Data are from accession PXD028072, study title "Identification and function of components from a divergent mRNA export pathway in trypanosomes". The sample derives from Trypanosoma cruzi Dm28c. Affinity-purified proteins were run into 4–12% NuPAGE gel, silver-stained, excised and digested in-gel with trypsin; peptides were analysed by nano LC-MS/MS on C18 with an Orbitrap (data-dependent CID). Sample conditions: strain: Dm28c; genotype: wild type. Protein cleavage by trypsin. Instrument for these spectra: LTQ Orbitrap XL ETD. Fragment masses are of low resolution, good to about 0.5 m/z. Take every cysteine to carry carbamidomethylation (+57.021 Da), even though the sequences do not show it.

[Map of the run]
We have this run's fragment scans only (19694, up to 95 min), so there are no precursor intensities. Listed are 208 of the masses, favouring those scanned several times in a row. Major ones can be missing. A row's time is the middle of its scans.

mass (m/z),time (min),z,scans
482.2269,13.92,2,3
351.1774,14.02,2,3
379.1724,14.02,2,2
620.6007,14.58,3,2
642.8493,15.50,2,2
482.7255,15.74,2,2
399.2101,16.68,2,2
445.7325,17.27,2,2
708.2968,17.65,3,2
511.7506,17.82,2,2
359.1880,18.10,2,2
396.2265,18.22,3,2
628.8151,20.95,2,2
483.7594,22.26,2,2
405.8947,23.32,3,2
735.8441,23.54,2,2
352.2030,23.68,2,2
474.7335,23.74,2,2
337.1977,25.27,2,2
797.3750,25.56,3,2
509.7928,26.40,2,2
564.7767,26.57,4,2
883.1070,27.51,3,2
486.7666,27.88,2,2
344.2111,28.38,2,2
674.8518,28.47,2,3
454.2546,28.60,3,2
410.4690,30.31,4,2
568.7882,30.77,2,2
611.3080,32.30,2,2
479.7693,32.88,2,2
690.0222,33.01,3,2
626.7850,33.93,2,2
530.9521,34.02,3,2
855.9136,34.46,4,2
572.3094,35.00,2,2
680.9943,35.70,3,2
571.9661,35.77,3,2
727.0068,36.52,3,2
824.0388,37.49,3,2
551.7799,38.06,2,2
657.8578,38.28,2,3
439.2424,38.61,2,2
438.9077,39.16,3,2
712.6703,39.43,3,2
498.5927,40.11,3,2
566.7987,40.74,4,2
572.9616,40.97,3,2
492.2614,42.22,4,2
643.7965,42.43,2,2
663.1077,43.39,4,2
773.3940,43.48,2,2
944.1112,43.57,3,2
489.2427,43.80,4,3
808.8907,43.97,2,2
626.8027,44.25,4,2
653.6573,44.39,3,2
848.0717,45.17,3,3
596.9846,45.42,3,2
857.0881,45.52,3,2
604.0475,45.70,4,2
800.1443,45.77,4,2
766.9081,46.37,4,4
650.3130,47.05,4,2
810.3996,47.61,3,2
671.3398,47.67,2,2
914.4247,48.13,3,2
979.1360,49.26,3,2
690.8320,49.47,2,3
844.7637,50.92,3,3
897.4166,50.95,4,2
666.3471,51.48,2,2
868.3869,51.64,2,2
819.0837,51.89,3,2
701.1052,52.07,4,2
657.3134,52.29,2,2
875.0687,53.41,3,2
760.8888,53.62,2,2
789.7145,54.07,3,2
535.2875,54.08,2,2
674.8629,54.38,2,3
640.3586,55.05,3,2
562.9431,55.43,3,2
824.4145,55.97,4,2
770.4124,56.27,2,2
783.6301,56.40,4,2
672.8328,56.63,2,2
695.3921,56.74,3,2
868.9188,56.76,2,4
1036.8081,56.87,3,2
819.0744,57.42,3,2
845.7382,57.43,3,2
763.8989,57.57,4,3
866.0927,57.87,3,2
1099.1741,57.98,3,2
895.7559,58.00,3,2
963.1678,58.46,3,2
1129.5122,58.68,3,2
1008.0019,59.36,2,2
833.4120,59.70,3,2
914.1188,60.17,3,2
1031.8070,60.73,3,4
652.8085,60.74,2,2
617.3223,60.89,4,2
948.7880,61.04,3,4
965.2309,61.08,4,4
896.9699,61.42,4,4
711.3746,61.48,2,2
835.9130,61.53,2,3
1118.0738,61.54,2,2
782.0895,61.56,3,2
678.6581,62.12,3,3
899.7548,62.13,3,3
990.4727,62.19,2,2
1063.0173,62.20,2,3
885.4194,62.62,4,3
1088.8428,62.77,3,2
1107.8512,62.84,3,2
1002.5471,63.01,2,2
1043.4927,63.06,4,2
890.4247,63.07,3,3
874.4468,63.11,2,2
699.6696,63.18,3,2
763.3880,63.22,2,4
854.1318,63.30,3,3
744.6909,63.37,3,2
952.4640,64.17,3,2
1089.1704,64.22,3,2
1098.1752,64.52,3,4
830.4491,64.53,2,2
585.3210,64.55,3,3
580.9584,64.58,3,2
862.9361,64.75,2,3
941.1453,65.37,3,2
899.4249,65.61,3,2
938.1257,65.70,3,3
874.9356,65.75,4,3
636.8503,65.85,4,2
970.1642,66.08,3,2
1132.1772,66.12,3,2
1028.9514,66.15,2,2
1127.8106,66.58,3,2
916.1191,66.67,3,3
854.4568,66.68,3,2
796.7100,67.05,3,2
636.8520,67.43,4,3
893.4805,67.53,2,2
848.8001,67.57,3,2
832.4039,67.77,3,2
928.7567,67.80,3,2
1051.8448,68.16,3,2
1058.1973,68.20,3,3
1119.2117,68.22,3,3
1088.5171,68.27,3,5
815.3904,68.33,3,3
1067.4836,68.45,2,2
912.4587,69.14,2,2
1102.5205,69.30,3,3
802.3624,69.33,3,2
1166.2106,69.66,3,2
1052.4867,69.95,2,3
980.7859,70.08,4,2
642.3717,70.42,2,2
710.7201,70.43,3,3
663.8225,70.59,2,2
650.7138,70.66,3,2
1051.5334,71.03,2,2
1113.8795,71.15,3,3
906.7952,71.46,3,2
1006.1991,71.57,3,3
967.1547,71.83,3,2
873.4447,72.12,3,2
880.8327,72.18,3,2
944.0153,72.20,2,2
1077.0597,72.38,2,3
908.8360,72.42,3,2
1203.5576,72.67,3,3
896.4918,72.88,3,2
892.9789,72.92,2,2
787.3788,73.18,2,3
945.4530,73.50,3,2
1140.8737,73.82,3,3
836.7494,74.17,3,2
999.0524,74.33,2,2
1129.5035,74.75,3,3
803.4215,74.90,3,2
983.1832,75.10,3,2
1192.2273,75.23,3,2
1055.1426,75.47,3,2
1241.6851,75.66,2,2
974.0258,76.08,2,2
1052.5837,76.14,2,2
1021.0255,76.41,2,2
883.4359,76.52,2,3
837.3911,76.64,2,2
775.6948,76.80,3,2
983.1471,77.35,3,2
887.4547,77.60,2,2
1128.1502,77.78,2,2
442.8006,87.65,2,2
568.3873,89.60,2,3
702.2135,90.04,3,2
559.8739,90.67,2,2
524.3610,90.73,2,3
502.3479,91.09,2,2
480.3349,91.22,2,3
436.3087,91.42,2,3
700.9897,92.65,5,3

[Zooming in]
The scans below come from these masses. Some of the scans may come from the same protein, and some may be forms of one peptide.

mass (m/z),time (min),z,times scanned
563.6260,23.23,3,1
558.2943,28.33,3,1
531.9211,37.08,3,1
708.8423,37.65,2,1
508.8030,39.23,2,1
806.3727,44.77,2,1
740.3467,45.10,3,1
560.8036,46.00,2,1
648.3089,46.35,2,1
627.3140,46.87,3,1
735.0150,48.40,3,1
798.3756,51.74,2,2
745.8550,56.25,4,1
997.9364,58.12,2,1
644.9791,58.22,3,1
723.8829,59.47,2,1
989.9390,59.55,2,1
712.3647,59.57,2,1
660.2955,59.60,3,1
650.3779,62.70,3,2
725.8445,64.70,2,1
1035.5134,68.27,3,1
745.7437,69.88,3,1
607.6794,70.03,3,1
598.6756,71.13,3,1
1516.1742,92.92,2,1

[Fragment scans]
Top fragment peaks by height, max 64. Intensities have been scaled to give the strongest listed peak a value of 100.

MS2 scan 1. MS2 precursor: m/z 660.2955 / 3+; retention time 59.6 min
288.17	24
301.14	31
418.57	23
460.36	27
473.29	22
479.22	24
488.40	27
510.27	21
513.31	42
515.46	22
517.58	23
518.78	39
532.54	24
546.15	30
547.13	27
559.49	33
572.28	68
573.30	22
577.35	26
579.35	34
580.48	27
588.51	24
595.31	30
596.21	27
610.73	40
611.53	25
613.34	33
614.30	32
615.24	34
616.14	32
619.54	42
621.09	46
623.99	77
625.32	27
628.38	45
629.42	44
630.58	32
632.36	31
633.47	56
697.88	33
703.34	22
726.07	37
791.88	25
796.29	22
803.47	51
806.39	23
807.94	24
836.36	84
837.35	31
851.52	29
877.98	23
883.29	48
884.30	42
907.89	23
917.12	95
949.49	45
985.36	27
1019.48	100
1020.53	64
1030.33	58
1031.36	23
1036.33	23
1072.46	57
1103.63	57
Assigned peaks:
- 460.36: y4+
- 836.36: y7+ +CSE
- 949.49: y8+ +L
- 883.29: b7+
- 1030.33: b8+ +F
- 572.28: b9++ +L
- 917.12: b15++
- 851.52: b14-H2O++
- 907.89: b15-H2O++
- 837.35: y7+ isotope
- 1031.36: b8+ isotope
Rank 1: MCNQYDAFLCSESIIK, very likely
Source protein: Ribosomal protein (ECC02_006327, A0A7J6Y3D2)

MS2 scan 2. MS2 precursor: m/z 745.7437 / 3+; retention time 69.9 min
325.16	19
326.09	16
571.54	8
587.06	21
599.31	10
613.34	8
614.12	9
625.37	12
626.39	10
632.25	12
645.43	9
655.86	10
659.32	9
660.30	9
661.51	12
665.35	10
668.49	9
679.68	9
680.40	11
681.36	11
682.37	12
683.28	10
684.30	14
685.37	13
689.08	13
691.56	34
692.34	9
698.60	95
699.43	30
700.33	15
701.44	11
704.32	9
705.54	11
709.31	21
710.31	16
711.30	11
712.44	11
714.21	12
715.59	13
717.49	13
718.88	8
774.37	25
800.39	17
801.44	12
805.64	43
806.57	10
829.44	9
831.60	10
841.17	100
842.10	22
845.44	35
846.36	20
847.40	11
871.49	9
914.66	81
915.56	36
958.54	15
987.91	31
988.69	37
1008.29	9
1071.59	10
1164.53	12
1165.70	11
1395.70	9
Assigned peaks:
- 774.37: y6+
- 845.44: y7+ +A
- 958.54: y8+ +L
- 1071.59: y9+ +L
- 1395.70: y13+
- 698.60: y13++
- 805.64: y15++ +TL
- 841.17: y16++ +A
- 914.66: y17++ +F
- 987.91: y18++ +F
- 659.32: y18+++
- 691.56: y19+++ +P
- 1164.53: b11+
- 709.31: b6-H2O+
- 846.36: y7+ isotope
Rank 1: YPFFATLPGAVLLANEDIKR, near certain
Source protein: DUF7623 domain-containing protein (TCDM_08842, V5BG02)

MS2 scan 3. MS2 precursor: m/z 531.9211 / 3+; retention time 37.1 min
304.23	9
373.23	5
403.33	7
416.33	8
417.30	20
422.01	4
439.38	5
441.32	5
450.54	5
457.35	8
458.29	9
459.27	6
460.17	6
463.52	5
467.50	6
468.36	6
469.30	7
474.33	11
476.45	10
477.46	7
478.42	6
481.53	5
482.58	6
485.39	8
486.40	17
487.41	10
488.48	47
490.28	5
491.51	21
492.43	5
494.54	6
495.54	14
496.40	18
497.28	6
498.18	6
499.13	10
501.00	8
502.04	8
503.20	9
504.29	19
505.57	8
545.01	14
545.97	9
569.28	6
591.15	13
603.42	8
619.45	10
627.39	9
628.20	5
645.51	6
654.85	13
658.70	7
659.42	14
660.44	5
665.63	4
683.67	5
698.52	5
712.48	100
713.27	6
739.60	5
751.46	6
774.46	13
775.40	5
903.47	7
Assigned peaks:
- 474.33: y4+
- 417.30: y7++ +DED
- 619.45: y10++ +FRT
- 654.85: y11++ +A
- 712.48: y12++ +D
- 504.29: b5+
- 503.20: b9++
Rank 1: AVDAFRTDEDEAVR, near certain
Source protein: DUF7623 domain-containing protein (TCDM_08842, V5BG02)

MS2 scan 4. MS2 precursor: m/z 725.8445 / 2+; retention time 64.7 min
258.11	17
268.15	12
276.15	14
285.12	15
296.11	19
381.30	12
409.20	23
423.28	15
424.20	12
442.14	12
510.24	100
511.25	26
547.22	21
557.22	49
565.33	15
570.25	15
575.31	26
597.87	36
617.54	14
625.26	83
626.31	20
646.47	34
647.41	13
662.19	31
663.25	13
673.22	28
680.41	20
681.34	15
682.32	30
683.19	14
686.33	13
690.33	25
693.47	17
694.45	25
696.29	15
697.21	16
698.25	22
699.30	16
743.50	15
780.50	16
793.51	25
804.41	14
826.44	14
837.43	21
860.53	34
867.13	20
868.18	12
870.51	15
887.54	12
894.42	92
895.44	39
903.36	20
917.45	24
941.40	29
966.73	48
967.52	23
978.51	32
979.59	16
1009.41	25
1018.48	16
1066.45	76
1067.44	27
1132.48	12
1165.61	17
Assigned peaks: no assignments
Rank 1: unidentified

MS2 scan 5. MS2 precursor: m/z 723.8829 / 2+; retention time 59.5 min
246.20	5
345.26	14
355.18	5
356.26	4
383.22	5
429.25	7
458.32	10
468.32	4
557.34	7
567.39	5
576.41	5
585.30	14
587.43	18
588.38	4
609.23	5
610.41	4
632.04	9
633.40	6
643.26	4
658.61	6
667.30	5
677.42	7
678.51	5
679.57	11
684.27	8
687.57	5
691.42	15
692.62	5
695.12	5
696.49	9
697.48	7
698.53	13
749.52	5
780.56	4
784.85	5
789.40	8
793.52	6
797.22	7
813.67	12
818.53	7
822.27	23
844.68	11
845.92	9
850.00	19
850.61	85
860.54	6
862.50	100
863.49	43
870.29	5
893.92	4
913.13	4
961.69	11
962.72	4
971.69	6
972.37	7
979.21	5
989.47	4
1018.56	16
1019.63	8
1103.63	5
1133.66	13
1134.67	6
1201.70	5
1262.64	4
Assigned peaks:
- 246.20: y2+ +AR
- 345.26: y3+ +V
- 458.32: y4+ +L
- 587.43: y5+ +E
- 862.50: y7+ +FQ
- 961.69: y8+ +V
- 1018.56: y9+ +G
- 1133.66: y10+ +D
- 1262.64: y11+ +E
- 632.04: y11++
- 429.25: b4+
- 585.30: b6+ +GV
- 860.54: b8+ +FQ
- 989.47: b9+ +E
- 1201.70: b11+ +LV
- 468.32: b5-H2O+
- 972.37: b9-NH3+
- 557.34: a6+
- 588.38: y5+ isotope
- 863.49: y7+ isotope
- 962.72: y8+ isotope
- 1019.63: y9+ isotope
- 1134.67: y10+ isotope
Rank 1: LAEDGVFQELVAR, near certain
Source protein: DUF7623 domain-containing protein (TCDM_08842, V5BG02)

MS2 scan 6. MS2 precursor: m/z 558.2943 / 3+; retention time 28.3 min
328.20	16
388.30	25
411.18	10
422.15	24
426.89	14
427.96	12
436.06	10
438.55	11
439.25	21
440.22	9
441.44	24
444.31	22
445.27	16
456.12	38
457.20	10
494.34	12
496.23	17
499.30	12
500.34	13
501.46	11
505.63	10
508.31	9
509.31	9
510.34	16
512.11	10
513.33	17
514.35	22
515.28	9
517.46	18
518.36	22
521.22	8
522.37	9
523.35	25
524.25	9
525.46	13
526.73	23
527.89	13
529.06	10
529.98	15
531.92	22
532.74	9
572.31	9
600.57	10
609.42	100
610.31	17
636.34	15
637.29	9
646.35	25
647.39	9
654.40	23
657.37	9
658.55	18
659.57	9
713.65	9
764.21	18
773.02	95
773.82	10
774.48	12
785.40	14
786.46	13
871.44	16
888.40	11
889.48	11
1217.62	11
Assigned peaks:
- 388.30: y3+ +LKK
- 517.46: y4+ +E
- 646.35: y5+ +E
- 774.48: y6+ +Q
- 888.40: y7+ +N
- 510.34: y8++ +M
- 1217.62: y10+ +PT
- 609.42: y10++
- 773.02: y13++ +NNV
- 456.12: b4+
- 654.40: b6+ +PT
- 785.40: b7+ +M
- 514.35: b9++ +NQ
- 499.30: y4-H2O+
- 500.34: y4-NH3+
- 439.25: b4-NH3+
- 636.34: b6-H2O+
- 457.20: b4+ isotope
- 647.39: y5+ isotope
Rank 1: KNNVPTMNQEELKK, near certain
Source protein: Ribosomal protein (ECC02_006327, A0A7J6Y3D2)

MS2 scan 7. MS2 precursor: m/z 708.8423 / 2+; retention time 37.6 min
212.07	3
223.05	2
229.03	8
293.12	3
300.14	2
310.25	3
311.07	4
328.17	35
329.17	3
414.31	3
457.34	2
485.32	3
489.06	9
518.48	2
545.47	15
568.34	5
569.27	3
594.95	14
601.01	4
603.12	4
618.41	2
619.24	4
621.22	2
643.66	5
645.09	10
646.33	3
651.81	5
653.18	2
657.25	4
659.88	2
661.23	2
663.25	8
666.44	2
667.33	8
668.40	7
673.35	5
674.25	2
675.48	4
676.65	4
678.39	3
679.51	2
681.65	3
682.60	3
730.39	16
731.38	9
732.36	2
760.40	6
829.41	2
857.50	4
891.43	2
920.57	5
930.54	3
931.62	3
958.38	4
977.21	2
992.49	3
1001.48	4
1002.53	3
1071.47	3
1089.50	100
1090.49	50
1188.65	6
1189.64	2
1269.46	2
Assigned peaks:
- 646.33: y5+
- 760.40: y6+ +N
- 891.43: y7+ +M
- 992.49: y8+ +T
- 1089.50: y9+ +P
- 545.47: y9++
- 1188.65: y10+ +V
- 594.95: y10++
- 651.81: y11++ +N
- 229.03: b2+ +NN
- 328.17: b3+ +V
- 657.25: b6+ +PTM
- 1071.47: y9-H2O+
- 212.07: b2-NH3+
- 310.25: b3-H2O+
- 311.07: b3-NH3+
- 300.14: a3+
- 1090.49: y9+ isotope
- 1189.64: y10+ isotope
Rank 1: NNVPTMNQEELK, near certain
Source protein: Ribosomal protein (ECC02_006327, A0A7J6Y3D2)

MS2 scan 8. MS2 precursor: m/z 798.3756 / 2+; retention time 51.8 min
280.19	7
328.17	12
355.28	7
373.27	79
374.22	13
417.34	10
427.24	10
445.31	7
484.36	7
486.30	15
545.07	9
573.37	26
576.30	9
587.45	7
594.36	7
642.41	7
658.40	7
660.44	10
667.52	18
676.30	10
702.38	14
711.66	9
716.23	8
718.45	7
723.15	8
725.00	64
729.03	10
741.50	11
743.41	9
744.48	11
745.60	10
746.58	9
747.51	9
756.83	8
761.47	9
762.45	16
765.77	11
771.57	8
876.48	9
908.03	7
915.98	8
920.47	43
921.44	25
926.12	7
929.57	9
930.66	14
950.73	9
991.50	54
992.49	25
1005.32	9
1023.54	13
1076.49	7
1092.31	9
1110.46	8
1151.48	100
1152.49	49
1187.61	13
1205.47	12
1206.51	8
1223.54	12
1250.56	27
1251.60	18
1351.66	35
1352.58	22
Assigned peaks:
- 373.27: y3+ +PEK
- 486.30: y4+ +L
- 573.37: y5+ +S
- 702.38: y6+ +E
- 920.47: y8+ +MS
- 991.50: y9+ +A
- 1151.48: y10+ +C
- 576.30: y10++
- 1250.56: y11+ +V
- 1351.66: y12+ +T
- 725.00: y13++ +P
- 445.31: b4+
- 676.30: b6+ +CA
- 1023.54: b9+ +MSE
- 1110.46: b10+ +S
- 1223.54: b11+ +L
- 355.28: y3-H2O+
- 667.52: y12-H2O++
- 328.17: b3-H2O+
- 427.24: b4-H2O+
- 587.45: b5-H2O+
- 658.40: b6-H2O+
- 876.48: b8-H2O+
- 1205.47: b11-H2O+
- 417.34: a4+
- 374.22: y3+ isotope
- 921.44: y8+ isotope
- 992.49: y9+ isotope
- 1152.49: y10+ isotope
- 1206.51: b11-H2O+ isotope
- 1251.60: y11+ isotope
- 1352.58: y12+ isotope
Rank 1: FPTVCAMSESLPEK, near certain
Source protein: Ribosomal protein (ECC02_006327, A0A7J6Y3D2)

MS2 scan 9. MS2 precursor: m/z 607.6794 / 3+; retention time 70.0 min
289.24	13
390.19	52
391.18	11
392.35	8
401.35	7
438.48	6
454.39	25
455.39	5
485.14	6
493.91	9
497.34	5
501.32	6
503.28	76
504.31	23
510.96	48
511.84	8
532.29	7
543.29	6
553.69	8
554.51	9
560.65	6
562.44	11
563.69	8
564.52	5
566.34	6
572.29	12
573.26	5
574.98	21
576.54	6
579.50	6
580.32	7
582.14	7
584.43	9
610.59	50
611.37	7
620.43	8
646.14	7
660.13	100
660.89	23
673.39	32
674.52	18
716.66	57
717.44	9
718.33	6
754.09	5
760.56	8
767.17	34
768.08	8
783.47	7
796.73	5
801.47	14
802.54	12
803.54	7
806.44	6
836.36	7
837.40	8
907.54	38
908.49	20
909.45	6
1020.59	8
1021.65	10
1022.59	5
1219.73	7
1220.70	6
Assigned peaks:
- 289.24: y2+ +NR
- 390.19: y3+ +T
- 503.28: y4+ +L
- 673.39: y6+ +AV
- 801.47: y7+ +Q
- 401.35: y7++
- 620.43: b6+
- 836.36: b8+ +SE
- 907.54: b9+ +A
- 454.39: b9++
- 1020.59: b10+ +I
- 510.96: b10++
- 574.98: b11++ +Q
- 1219.73: b12+ +A
- 610.59: b12++
- 660.13: b13++ +V
- 716.66: b14++ +L
- 767.17: b15++ +T
- 584.43: y5-H2O+
- 783.47: y7-H2O+
- 391.18: y3+ isotope
- 504.31: y4+ isotope
- 674.52: y6+ isotope
- 908.49: b9+ isotope
- 1220.70: b12+ isotope
Rank 1: IPPAQLSEAIQAVLTNR, near certain
Source protein: Ribosomal protein (ECC02_006327, A0A7J6Y3D2)

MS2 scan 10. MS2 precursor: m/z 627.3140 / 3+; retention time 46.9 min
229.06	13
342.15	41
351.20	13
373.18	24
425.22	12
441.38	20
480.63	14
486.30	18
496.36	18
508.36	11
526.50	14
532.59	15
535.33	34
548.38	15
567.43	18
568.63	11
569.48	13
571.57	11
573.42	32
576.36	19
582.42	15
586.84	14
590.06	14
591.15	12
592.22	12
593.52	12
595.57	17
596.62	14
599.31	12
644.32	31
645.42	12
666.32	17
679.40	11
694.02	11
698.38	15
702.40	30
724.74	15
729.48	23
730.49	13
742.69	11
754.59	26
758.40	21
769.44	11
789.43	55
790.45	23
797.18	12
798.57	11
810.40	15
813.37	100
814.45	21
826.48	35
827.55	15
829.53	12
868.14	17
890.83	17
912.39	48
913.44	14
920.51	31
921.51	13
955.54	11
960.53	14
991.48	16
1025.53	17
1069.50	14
Against scan 8, the neutral mass is about 284.18 Da heavier. The peaks in common include scan 8's y3+, y4+, y5+, y6+, y8+, y9+ and y10++. Moved by the same mass: scan 8's b4+ to 729.48 (b7+ here), b6+ to 960.53 (b9+ here).
Assigned peaks:
- 373.18: y3+ +PEK
- 486.30: y4+ +L
- 573.42: y5+ +S
- 702.40: y6+ +E
- 789.43: y7+ +S
- 920.51: y8+ +M
- 991.48: y9+ +A
- 496.36: y9++
- 576.36: y10++ +C
- 798.57: y14++
- 729.48: b7+
- 960.53: b9+ +CA
- 590.06: b11++ +MS
- 754.59: b14++ +ESL
- 730.49: b7+ isotope
- 790.45: y7+ isotope
- 921.51: y8+ isotope
Rank 1: VGKFPTVCAMSESLPEK, near certain
Source protein: Ribosomal protein (ECC02_006327, A0A7J6Y3D2)

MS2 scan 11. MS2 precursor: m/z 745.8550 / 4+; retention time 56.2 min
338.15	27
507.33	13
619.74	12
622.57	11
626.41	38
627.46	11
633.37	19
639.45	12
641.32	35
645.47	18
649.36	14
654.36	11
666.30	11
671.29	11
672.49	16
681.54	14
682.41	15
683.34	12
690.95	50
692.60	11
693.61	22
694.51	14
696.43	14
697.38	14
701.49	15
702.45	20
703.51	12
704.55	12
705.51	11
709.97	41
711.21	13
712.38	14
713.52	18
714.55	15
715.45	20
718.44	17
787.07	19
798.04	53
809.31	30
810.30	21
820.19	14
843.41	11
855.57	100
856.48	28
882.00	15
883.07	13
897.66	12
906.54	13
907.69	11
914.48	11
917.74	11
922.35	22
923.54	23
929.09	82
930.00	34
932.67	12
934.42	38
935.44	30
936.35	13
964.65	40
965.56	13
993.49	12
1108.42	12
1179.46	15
Assigned peaks:
- 338.15: y2+ +YR
- 639.45: y5+ +VSD
- 626.41: y10++
- 690.95: y11++ +E
- 798.04: y13++ +DV
- 855.57: y14++ +D
- 929.09: y15++ +F
- 964.65: y16++ +A
- 692.60: y17+++ +F
- 932.67: y24+++
- 906.54: b9+
- 507.33: b5-NH3+
- 718.44: b7-H2O+
Rank 1: GKPLQPDGLFAFDDVEPDDREVSDYR, near certain
Source protein: DUF7623 domain-containing protein (TCDM_08842, V5BG02)

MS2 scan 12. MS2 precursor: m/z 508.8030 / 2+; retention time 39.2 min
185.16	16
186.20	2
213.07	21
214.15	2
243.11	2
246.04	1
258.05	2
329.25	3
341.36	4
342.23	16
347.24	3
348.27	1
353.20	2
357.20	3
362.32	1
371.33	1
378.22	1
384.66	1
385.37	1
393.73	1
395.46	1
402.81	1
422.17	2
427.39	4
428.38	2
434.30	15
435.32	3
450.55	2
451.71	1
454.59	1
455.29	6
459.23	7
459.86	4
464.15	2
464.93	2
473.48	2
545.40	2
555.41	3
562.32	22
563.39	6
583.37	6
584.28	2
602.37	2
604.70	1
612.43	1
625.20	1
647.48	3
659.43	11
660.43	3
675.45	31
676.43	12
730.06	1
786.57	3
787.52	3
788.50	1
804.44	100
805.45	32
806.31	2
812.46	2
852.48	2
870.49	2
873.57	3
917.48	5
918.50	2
Assigned peaks:
- 347.24: y3+ +TVK
- 434.30: y4+ +S
- 562.32: y5+ +Q
- 675.45: y6+ +I
- 804.44: y7+ +E
- 917.48: y8+ +L
- 459.23: y8++
- 213.07: b2+ +VL
- 342.23: b3+ +E
- 455.29: b4+ +I
- 583.37: b5+ +Q
- 786.57: y7-H2O+
- 185.16: a2+
- 427.39: a4+
- 555.41: a5+
- 435.32: y4+ isotope
- 563.39: y5+ isotope
- 584.28: b5+ isotope
- 676.43: y6+ isotope
- 805.45: y7+ isotope
- 918.50: y8+ isotope
Rank 1: VLEIQSTVK, near certain
Source protein: Ribosomal protein (ECC02_006327, A0A7J6Y3D2)

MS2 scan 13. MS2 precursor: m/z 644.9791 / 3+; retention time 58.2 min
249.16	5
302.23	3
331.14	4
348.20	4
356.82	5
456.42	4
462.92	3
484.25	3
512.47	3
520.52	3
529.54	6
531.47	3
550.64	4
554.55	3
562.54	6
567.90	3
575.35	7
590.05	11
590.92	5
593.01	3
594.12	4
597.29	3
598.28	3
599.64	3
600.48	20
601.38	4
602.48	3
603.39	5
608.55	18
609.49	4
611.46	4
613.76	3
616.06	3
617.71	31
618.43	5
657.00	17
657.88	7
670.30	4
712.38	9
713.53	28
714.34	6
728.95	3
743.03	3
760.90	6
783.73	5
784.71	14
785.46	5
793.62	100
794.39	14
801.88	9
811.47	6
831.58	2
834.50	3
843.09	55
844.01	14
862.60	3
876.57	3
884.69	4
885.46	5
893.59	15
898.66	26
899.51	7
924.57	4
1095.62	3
Assigned peaks:
- 575.35: y5+
- 712.38: y6+ +H
- 811.47: y7+ +V
- 924.57: y8+ +L
- 462.92: y8++
- 520.52: y9++ +D
- 600.48: y10++ +C
- 657.00: y11++ +L
- 713.53: y12++ +L
- 793.62: y13++ +C
- 843.09: y14++ +V
- 893.59: y15++ +T
- 249.16: b2+ +M(+15.99)T
- 348.20: b3+ +V
- 801.88: b13++
- 590.05: y15-H2O+++
- 784.71: y13-H2O++ or y13-NH3++
Rank 1: M(+15.99)TVCLLCDLVHEDIAK, near certain
Source protein: Ribosomal protein (ECC02_006327, A0A7J6Y3D2)

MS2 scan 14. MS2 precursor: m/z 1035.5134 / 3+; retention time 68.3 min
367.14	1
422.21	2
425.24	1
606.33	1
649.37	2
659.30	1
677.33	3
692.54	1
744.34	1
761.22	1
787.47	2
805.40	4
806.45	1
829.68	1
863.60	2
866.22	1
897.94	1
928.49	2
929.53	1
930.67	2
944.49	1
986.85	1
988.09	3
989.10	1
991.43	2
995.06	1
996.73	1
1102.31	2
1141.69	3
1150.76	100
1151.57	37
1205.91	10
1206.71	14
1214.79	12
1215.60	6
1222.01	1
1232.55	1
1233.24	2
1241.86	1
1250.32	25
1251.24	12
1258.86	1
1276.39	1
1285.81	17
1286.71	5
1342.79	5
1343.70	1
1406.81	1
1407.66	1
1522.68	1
Assigned peaks:
- 988.09: y18++
- 1102.31: y20++ +EV
- 1150.76: y21++ +P
- 1214.79: y22++ +Q
- 1250.32: y23++ +A
- 1285.81: y24++ +A
- 422.21: b3+ +YEE
- 677.33: b6+ +LAA
- 805.40: b7+ +Q
- 1141.69: y21-H2O++
- 1205.91: y22-H2O++
- 806.45: b7+ isotope
Rank 1: YEELAAQPEVDESELETVKDALLQSAAR, very likely
Source protein: DUF7623 domain-containing protein (TCDM_08842, V5BG02)

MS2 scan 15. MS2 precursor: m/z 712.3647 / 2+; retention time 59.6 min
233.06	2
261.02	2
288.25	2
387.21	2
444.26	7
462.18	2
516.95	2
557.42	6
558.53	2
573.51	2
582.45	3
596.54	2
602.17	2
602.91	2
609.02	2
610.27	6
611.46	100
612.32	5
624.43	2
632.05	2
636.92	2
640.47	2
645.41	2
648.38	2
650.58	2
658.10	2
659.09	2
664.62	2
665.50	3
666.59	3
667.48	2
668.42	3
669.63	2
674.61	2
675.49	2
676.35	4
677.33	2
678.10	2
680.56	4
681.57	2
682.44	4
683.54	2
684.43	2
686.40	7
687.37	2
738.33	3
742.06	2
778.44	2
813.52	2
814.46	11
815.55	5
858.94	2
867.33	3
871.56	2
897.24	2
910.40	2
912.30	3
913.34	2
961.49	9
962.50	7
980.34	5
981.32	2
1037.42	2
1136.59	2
Assigned peaks:
- 288.25: y2+ +LR
- 387.21: y3+ +V
- 444.26: y4+ +G
- 557.42: y5+ +L
- 686.40: y6+ +E
- 814.46: y7+ +Q
- 961.49: y8+ +F
- 611.46: y10++ +PY
- 610.27: b5+
- 738.33: b6+ +Q
- 867.33: b7+ +E
- 980.34: b8+ +L
- 1037.42: b9+ +G
- 1136.59: b10+ +V
- 668.42: y6-H2O+
- 558.53: y5+ isotope
- 687.37: y6+ isotope
- 815.55: y7+ isotope
- 981.32: b8+ isotope
Rank 1: SDPYFQELGVLR, near certain
Source protein: DUF7623 domain-containing protein (TCDM_08842, V5BG02)

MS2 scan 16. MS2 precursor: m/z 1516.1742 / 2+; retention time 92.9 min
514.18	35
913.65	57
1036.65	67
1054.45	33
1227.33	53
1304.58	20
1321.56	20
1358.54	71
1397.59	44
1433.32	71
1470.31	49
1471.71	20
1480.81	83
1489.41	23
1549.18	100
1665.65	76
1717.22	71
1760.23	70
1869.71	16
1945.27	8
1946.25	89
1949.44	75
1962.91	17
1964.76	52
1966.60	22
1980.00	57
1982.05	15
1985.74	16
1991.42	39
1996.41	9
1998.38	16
Assigned peaks: no assignments
Rank 1: no confident match

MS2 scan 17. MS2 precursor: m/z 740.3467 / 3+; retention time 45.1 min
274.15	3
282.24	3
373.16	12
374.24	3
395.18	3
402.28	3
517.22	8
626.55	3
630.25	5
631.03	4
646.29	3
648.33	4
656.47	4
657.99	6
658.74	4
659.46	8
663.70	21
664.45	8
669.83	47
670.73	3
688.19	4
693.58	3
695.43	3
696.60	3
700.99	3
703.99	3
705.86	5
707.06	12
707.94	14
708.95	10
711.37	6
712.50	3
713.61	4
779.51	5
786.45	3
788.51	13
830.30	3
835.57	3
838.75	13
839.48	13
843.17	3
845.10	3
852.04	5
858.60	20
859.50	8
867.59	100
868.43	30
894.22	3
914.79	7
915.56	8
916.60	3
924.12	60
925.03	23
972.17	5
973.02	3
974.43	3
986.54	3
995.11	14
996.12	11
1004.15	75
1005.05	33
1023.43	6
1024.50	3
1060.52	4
Assigned peaks:
- 274.15: y2+ +VR
- 402.28: y3+ +Q
- 517.22: y4+ +D
- 646.29: y5+ +E
- 1023.43: y8+ +EM(+15.99)T
- 630.25: y10++ +HV
- 788.51: y13++ +CVG
- 838.75: y14++ +T
- 867.59: y15++ +G
- 924.12: y16++ +L
- 1004.15: y17++ +C
- 669.83: y17+++
- 1060.52: y18++ +L
- 373.16: b3+ +VLC
- 852.04: b15++
- 858.60: y15-H2O++
- 995.11: y17-H2O++
- 786.45: b7-H2O+
- 663.70: b12++ or y17-H2O+++
- 1024.50: y8+ isotope
Rank 1: VLCLGTCVGHVEM(+15.99)TEDQVR, near certain
Source protein: Ribosomal protein (ECC02_006327, A0A7J6Y3D2)

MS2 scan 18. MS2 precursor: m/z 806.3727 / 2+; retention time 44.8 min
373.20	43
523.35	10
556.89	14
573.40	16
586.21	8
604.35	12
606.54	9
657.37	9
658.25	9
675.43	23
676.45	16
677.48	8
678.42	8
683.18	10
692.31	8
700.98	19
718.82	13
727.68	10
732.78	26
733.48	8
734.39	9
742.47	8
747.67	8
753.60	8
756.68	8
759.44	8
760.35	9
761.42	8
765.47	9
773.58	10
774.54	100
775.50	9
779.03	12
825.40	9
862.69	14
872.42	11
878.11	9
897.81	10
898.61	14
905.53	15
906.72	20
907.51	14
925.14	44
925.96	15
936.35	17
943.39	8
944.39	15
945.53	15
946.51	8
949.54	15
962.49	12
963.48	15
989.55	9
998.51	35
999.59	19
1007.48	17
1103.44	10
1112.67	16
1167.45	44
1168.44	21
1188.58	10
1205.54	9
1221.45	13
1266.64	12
Relative to scan 8, the neutral mass is about 15.99 Da heavier. Recurring here: scan 8's y3+ and y5+. Shifted by that mass: that scan's y8+ to 936.35, y9+ to 1007.48, y10+ to 1167.45, y11+ to 1266.64.
Assigned peaks:
- 373.20: y3+ +PEK
- 573.40: y5+ +SL
- 936.35: y8+ +M(+15.99)SE
- 1007.48: y9+ +A
- 1167.45: y10+ +C
- 1266.64: y11+ +V
- 658.25: b6-H2O+
- 1221.45: b11-H2O+
- 1168.44: y10+ isotope
Rank 1: FPTVCAM(+15.99)SESLPEK, near certain
Source protein: Ribosomal protein (ECC02_006327, A0A7J6Y3D2)

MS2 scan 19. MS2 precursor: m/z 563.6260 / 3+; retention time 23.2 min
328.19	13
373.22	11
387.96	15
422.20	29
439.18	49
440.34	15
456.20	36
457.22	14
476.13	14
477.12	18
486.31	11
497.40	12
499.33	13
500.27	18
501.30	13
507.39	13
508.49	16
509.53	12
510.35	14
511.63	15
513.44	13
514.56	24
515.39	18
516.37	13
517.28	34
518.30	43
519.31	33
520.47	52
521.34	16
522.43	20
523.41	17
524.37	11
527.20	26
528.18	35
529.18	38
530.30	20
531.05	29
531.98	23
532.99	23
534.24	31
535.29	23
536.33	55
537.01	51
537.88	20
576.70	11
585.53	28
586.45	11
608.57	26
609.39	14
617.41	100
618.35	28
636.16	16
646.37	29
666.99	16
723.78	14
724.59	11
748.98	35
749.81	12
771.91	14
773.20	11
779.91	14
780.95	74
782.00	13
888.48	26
Relative to scan 6, the neutral mass is about 16.00 Da heavier. Recurring here: scan 6's b4+, y4+, y5+ and y7+. Shifted by that mass, divided by the ion's charge: that scan's b9++ to 522.43, y8++ to 518.30, y10++ to 617.41, y13++ to 780.95.
Assigned peaks:
- 517.28: y4+
- 646.37: y5+ +E
- 888.48: y7+ +NQ
- 518.30: y8++ +M(+15.99)
- 617.41: y10++ +PT
- 666.99: y11++ +V
- 723.78: y12++ +N
- 780.95: y13++ +N
- 456.20: b4+
- 522.43: b9++
- 771.91: b13++ or y13-H2O++
- 457.22: b4+ isotope
Rank 1: KNNVPTM(+15.99)NQEELKK, near certain
Source protein: Ribosomal protein (ECC02_006327, A0A7J6Y3D2)

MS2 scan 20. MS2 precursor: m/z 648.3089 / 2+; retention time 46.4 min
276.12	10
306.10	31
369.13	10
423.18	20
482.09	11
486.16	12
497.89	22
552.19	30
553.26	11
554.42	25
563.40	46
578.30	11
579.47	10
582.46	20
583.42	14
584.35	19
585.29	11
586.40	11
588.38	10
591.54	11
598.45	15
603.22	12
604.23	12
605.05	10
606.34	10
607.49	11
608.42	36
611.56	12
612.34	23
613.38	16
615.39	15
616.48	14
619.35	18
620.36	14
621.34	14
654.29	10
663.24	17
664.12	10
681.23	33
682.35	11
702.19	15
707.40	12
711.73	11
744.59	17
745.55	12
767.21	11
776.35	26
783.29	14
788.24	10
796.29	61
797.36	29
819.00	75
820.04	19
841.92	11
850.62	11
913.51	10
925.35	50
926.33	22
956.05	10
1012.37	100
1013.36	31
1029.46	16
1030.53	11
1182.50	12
Assigned peaks:
- 276.12: y2+ +TR
- 423.18: y3+ +F
- 552.19: y4+ +E
- 681.23: y5+ +E
- 796.29: y6+ +D
- 925.35: y7+ +E
- 1012.37: y8+ +S
- 563.40: y9++ +L
- 1182.50: y10+ +G
- 615.39: b6+
- 663.24: y5-H2O+
- 553.26: y4+ isotope
- 664.12: y5-H2O+ isotope
- 682.35: y5+ isotope
- 797.36: y6+ isotope
- 926.33: y7+ isotope
- 1013.36: y8+ isotope
Rank 1: LGLSEDEEFTR, near certain
Source protein: DUF7623 domain-containing protein (TCDM_08842, V5BG02)

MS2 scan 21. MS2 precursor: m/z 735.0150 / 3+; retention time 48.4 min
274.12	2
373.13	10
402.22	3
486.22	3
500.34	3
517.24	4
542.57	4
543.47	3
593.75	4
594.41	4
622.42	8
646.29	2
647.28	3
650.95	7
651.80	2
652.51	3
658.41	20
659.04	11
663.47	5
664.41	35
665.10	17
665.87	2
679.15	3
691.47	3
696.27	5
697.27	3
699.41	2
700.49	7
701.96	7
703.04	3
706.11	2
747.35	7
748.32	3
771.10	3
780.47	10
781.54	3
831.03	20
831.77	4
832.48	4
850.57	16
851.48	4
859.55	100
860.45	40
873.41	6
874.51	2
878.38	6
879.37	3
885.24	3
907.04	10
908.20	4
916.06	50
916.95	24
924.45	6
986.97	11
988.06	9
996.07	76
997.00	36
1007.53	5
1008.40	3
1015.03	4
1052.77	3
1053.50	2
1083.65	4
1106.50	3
Against scan 17, the neutral mass is about 16.00 Da lighter. The peaks in common include scan 17's b3+, y2+, y3+, y4+ and y5+. Shifted by that mass, divided by the ion's charge: that scan's y8+ to 1007.53, y10++ to 622.42, y13++ to 780.47, y14++ to 831.03, y15++ to 859.55.
Assigned peaks:
- 274.12: y2+ +VR
- 402.22: y3+ +Q
- 517.24: y4+ +D
- 646.29: y5+ +E
- 747.35: y6+ +T
- 878.38: y7+ +M
- 1007.53: y8+ +E
- 1106.50: y9+ +V
- 622.42: y10++ +H
- 650.95: y11++ +G
- 700.49: y12++ +V
- 780.47: y13++ +C
- 831.03: y14++ +T
- 859.55: y15++ +G
- 916.06: y16++ +L
- 996.07: y17++ +C
- 664.41: y17+++
- 373.13: b3+ +VLC
- 486.22: b4+ +L
- 663.47: b12++
- 1015.03: b18++
- 850.57: y15-H2O++
- 907.04: y16-H2O++
- 986.97: y17-H2O++
- 658.41: y17-H2O+++
- 748.32: y6+ isotope
- 879.37: y7+ isotope
- 1008.40: y8+ isotope
Rank 1: VLCLGTCVGHVEMTEDQVR, near certain
Source protein: Ribosomal protein (ECC02_006327, A0A7J6Y3D2)

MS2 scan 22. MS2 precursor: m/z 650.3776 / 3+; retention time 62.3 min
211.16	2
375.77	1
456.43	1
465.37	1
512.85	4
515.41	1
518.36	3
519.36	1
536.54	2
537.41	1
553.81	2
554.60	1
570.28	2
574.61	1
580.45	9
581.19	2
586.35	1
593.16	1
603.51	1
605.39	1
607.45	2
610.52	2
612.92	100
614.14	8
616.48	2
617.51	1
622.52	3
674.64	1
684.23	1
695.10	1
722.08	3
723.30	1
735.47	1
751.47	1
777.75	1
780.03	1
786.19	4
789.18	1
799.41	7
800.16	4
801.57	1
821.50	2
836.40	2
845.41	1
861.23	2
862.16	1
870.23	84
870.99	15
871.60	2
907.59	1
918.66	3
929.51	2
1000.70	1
Assigned peaks:
- 518.36: y4+
- 722.08: y13++
- 786.19: y14++ +Q
- 870.23: y16++ +PA
- 580.45: y16+++
- 918.66: y17++ +P
- 612.92: y17+++
- 512.85: y9-H2O++
Rank 1: IPPAQLSEAIQAVLTNRK, near certain
Source protein: Ribosomal protein (ECC02_006327, A0A7J6Y3D2)

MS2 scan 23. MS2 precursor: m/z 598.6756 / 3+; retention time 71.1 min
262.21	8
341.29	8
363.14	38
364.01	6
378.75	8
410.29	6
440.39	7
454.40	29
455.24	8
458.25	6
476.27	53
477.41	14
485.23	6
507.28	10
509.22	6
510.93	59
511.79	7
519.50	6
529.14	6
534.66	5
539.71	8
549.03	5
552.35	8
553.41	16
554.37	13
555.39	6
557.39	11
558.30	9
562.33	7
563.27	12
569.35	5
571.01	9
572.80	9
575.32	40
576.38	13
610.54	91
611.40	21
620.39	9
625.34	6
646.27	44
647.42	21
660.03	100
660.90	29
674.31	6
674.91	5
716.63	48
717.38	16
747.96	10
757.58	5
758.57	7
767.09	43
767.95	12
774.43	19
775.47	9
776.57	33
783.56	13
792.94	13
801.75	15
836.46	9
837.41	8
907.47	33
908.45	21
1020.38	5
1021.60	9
Assigned peaks:
- 262.21: y2+ +SR
- 363.14: y3+ +T
- 476.27: y4+ +L
- 575.32: y5+ +V
- 646.27: y6+ +A
- 774.43: y7+ +Q
- 792.94: y15++
- 507.28: b5+
- 620.39: b6+ +L
- 836.46: b8+ +SE
- 907.47: b9+ +A
- 454.40: b9++
- 510.93: b10++ +I
- 610.54: b12++ +QA
- 660.03: b13++ +V
- 716.63: b14++ +L
- 767.09: b15++ +T
- 458.25: y4-H2O+
- 557.39: y5-H2O+
- 783.56: y15-H2O++
- 364.01: y3+ isotope
- 477.41: y4+ isotope
- 576.38: y5+ isotope
- 647.42: y6+ isotope
- 775.47: y7+ isotope
- 908.45: b9+ isotope
Rank 1: IPPAQLSEAIQAVLTSR, near certain
Source protein: a variant or close relative of Ribosomal protein (ECC02_006327, A0A7J6Y3D2)

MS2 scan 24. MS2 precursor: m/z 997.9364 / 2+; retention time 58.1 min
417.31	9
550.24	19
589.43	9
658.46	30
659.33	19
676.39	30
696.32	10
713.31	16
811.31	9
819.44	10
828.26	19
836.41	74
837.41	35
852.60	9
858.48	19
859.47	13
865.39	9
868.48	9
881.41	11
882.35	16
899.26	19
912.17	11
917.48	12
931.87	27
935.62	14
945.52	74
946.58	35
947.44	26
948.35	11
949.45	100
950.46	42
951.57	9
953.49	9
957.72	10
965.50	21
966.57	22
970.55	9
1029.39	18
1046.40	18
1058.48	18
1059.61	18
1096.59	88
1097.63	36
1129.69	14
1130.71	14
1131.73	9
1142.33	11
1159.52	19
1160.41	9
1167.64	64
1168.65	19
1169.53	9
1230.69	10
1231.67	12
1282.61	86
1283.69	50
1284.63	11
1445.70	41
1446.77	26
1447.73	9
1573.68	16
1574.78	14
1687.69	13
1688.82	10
Relative to scan 1, the neutral mass is about 15.99 Da heavier. Shared peaks include scan 1's y7+ and y8+. Shifted by that mass: that scan's b7+ to 899.26, b8+ to 1046.40.
Assigned peaks:
- 589.43: y5+
- 676.39: y6+ +S
- 836.41: y7+ +C
- 949.45: y8+ +L
- 1096.59: y9+ +F
- 1167.64: y10+ +A
- 1282.61: y11+ +D
- 1445.70: y12+ +Y
- 1573.68: y13+ +Q
- 1687.69: y14+ +N
- 550.24: b4+
- 713.31: b5+ +Y
- 828.26: b6+ +D
- 899.26: b7+ +A
- 1046.40: b8+ +F
- 1159.52: b9+ +L
- 819.44: y7-NH3+
- 696.32: b5-NH3+
- 811.31: b6-NH3+
- 882.35: b7-NH3+
- 1029.39: b8-NH3+
- 837.41: y7+ isotope
- 950.46: y8+ isotope
- 1097.63: y9+ isotope
- 1160.41: b9+ isotope
- 1168.65: y10+ isotope
- 1283.69: y11+ isotope
- 1446.77: y12+ isotope
- 1574.78: y13+ isotope
- 1688.82: y14+ isotope
Rank 1: M(+15.99)CNQYDAFLCSESIIK, near certain
Source protein: Ribosomal protein (ECC02_006327, A0A7J6Y3D2)

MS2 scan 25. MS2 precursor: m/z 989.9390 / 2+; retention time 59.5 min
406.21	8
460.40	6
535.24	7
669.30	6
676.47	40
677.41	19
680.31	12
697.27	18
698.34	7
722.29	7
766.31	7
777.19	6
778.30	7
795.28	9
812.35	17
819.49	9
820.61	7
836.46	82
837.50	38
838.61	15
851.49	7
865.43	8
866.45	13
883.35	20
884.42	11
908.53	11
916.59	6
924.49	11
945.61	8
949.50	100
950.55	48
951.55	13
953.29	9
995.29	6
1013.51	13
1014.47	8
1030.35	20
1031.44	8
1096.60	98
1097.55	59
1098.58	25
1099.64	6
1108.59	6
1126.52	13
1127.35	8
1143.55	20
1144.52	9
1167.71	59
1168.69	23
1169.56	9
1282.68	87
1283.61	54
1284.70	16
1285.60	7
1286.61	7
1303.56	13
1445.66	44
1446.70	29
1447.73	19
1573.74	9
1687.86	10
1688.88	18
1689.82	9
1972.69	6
The same neutral mass as scan 1, in a different charge state and at about the same time. Shared peaks include that scan's b7+, b8+, y4+, y7+ and y8+.
Assigned peaks:
- 460.40: y4+
- 676.47: y6+ +SE
- 836.46: y7+ +C
- 949.50: y8+ +L
- 1096.60: y9+ +F
- 1167.71: y10+ +A
- 1282.68: y11+ +D
- 1445.66: y12+ +Y
- 1573.74: y13+ +Q
- 1687.86: y14+ +N
- 924.49: y15++ +C
- 406.21: b3+ +MCN
- 697.27: b5+ +QY
- 812.35: b6+ +D
- 883.35: b7+ +A
- 1030.35: b8+ +F
- 1143.55: b9+ +L
- 1303.56: b10+ +C
- 819.49: y7-NH3+
- 680.31: b5-NH3+
- 795.28: b6-NH3+
- 865.43: b7-H2O+
- 866.45: b7-NH3+
- 1126.52: b9-NH3+
- 669.30: a5+
- 677.41: y6+ isotope
- 698.34: b5+ isotope
- 837.50: y7+ isotope
- 884.42: b7+ isotope
- 950.55: y8+ isotope
- 1031.44: b8+ isotope
- 1097.55: y9+ isotope
- 1127.35: b9-NH3+ isotope
- 1144.52: b9+ isotope
- 1168.69: y10+ isotope
- 1283.61: y11+ isotope
- 1446.70: y12+ isotope
Rank 1: MCNQYDAFLCSESIIK, near certain
Source protein: Ribosomal protein (ECC02_006327, A0A7J6Y3D2)

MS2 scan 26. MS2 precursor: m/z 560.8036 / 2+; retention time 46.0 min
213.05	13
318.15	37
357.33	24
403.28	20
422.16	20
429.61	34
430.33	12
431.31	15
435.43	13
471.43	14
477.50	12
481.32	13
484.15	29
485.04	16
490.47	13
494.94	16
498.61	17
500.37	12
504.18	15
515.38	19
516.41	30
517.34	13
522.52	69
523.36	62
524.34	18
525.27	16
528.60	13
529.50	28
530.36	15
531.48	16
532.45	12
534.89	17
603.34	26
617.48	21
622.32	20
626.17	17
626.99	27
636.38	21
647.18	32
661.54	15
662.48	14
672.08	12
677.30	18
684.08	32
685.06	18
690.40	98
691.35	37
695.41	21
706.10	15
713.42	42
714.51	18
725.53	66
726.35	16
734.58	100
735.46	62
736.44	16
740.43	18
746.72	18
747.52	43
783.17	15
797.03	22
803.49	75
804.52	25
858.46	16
Assigned peaks:
- 603.34: y5+
- 690.40: y6+ +S
- 803.49: y7+ +L
- 318.15: b3+ +FGI
- 431.31: b4+ +L
- 500.37: b5-H2O+
- 403.28: a4+
- 691.35: y6+ isotope
- 804.52: y7+ isotope
Rank 1: FGILSENVNK, very likely
Source protein: Uncharacterized protein (TCDM_02061, V5BX10)

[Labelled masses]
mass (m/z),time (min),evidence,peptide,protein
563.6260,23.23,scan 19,KNNVPTM(+15.99)NQEELKK,Ribosomal protein (A0A7J6Y3D2)
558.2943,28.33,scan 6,KNNVPTMNQEELKK,Ribosomal protein (A0A7J6Y3D2)
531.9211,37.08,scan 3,AVDAFRTDEDEAVR,DUF7623 domain-containing protein (V5BG02)
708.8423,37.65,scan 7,NNVPTMNQEELK,Ribosomal protein (A0A7J6Y3D2)
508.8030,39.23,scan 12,VLEIQSTVK,Ribosomal protein (A0A7J6Y3D2)
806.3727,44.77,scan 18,FPTVCAM(+15.99)SESLPEK,Ribosomal protein (A0A7J6Y3D2)
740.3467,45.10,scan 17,VLCLGTCVGHVEM(+15.99)TEDQVR,Ribosomal protein (A0A7J6Y3D2)
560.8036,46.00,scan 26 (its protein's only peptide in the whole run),FGILSENVNK,Uncharacterized protein (V5BX10) (rests on one peptide)
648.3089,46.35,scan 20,LGLSEDEEFTR,DUF7623 domain-containing protein (V5BG02)
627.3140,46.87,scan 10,VGKFPTVCAMSESLPEK,Ribosomal protein (A0A7J6Y3D2)
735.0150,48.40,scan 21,VLCLGTCVGHVEMTEDQVR,Ribosomal protein (A0A7J6Y3D2)
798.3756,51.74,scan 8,FPTVCAMSESLPEK,Ribosomal protein (A0A7J6Y3D2)
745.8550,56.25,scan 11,GKPLQPDGLFAFDDVEPDDREVSDYR,DUF7623 domain-containing protein (V5BG02)
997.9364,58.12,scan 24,M(+15.99)CNQYDAFLCSESIIK,Ribosomal protein (A0A7J6Y3D2)
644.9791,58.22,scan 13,M(+15.99)TVCLLCDLVHEDIAK,Ribosomal protein (A0A7J6Y3D2)
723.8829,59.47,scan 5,LAEDGVFQELVAR,DUF7623 domain-containing protein (V5BG02)
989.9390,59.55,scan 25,MCNQYDAFLCSESIIK,Ribosomal protein (A0A7J6Y3D2)
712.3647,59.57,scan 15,SDPYFQELGVLR,DUF7623 domain-containing protein (V5BG02)
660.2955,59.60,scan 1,MCNQYDAFLCSESIIK,Ribosomal protein (A0A7J6Y3D2)
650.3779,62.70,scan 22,IPPAQLSEAIQAVLTNRK,Ribosomal protein (A0A7J6Y3D2)
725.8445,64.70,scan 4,no label,-
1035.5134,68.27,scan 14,YEELAAQPEVDESELETVKDALLQSAAR,DUF7623 domain-containing protein (V5BG02)
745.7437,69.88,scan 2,YPFFATLPGAVLLANEDIKR,DUF7623 domain-containing protein (V5BG02)
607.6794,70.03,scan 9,IPPAQLSEAIQAVLTNR,Ribosomal protein (A0A7J6Y3D2)
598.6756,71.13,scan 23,IPPAQLSEAIQAVLTSR,a variant or close relative of Ribosomal protein (A0A7J6Y3D2)
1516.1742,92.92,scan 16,no label,-

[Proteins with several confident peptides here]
- Scans 1, 6, 7, 8, 9, 10, 12, 13, 17, 18, 19, 21, 22, 23, 24 and 25: 11 peptides of Ribosomal protein (ECC02_006327, A0A7J6Y3D2) or of its close relatives.
- Scans 2, 3, 5, 11, 14, 15 and 20: 7 peptides of DUF7623 domain-containing protein (TCDM_08842, V5BG02). These scans cover residues 40-59, 70-97, 180-205, 250-261, 328-338, 558-570 and 606-619 of its 636 residues.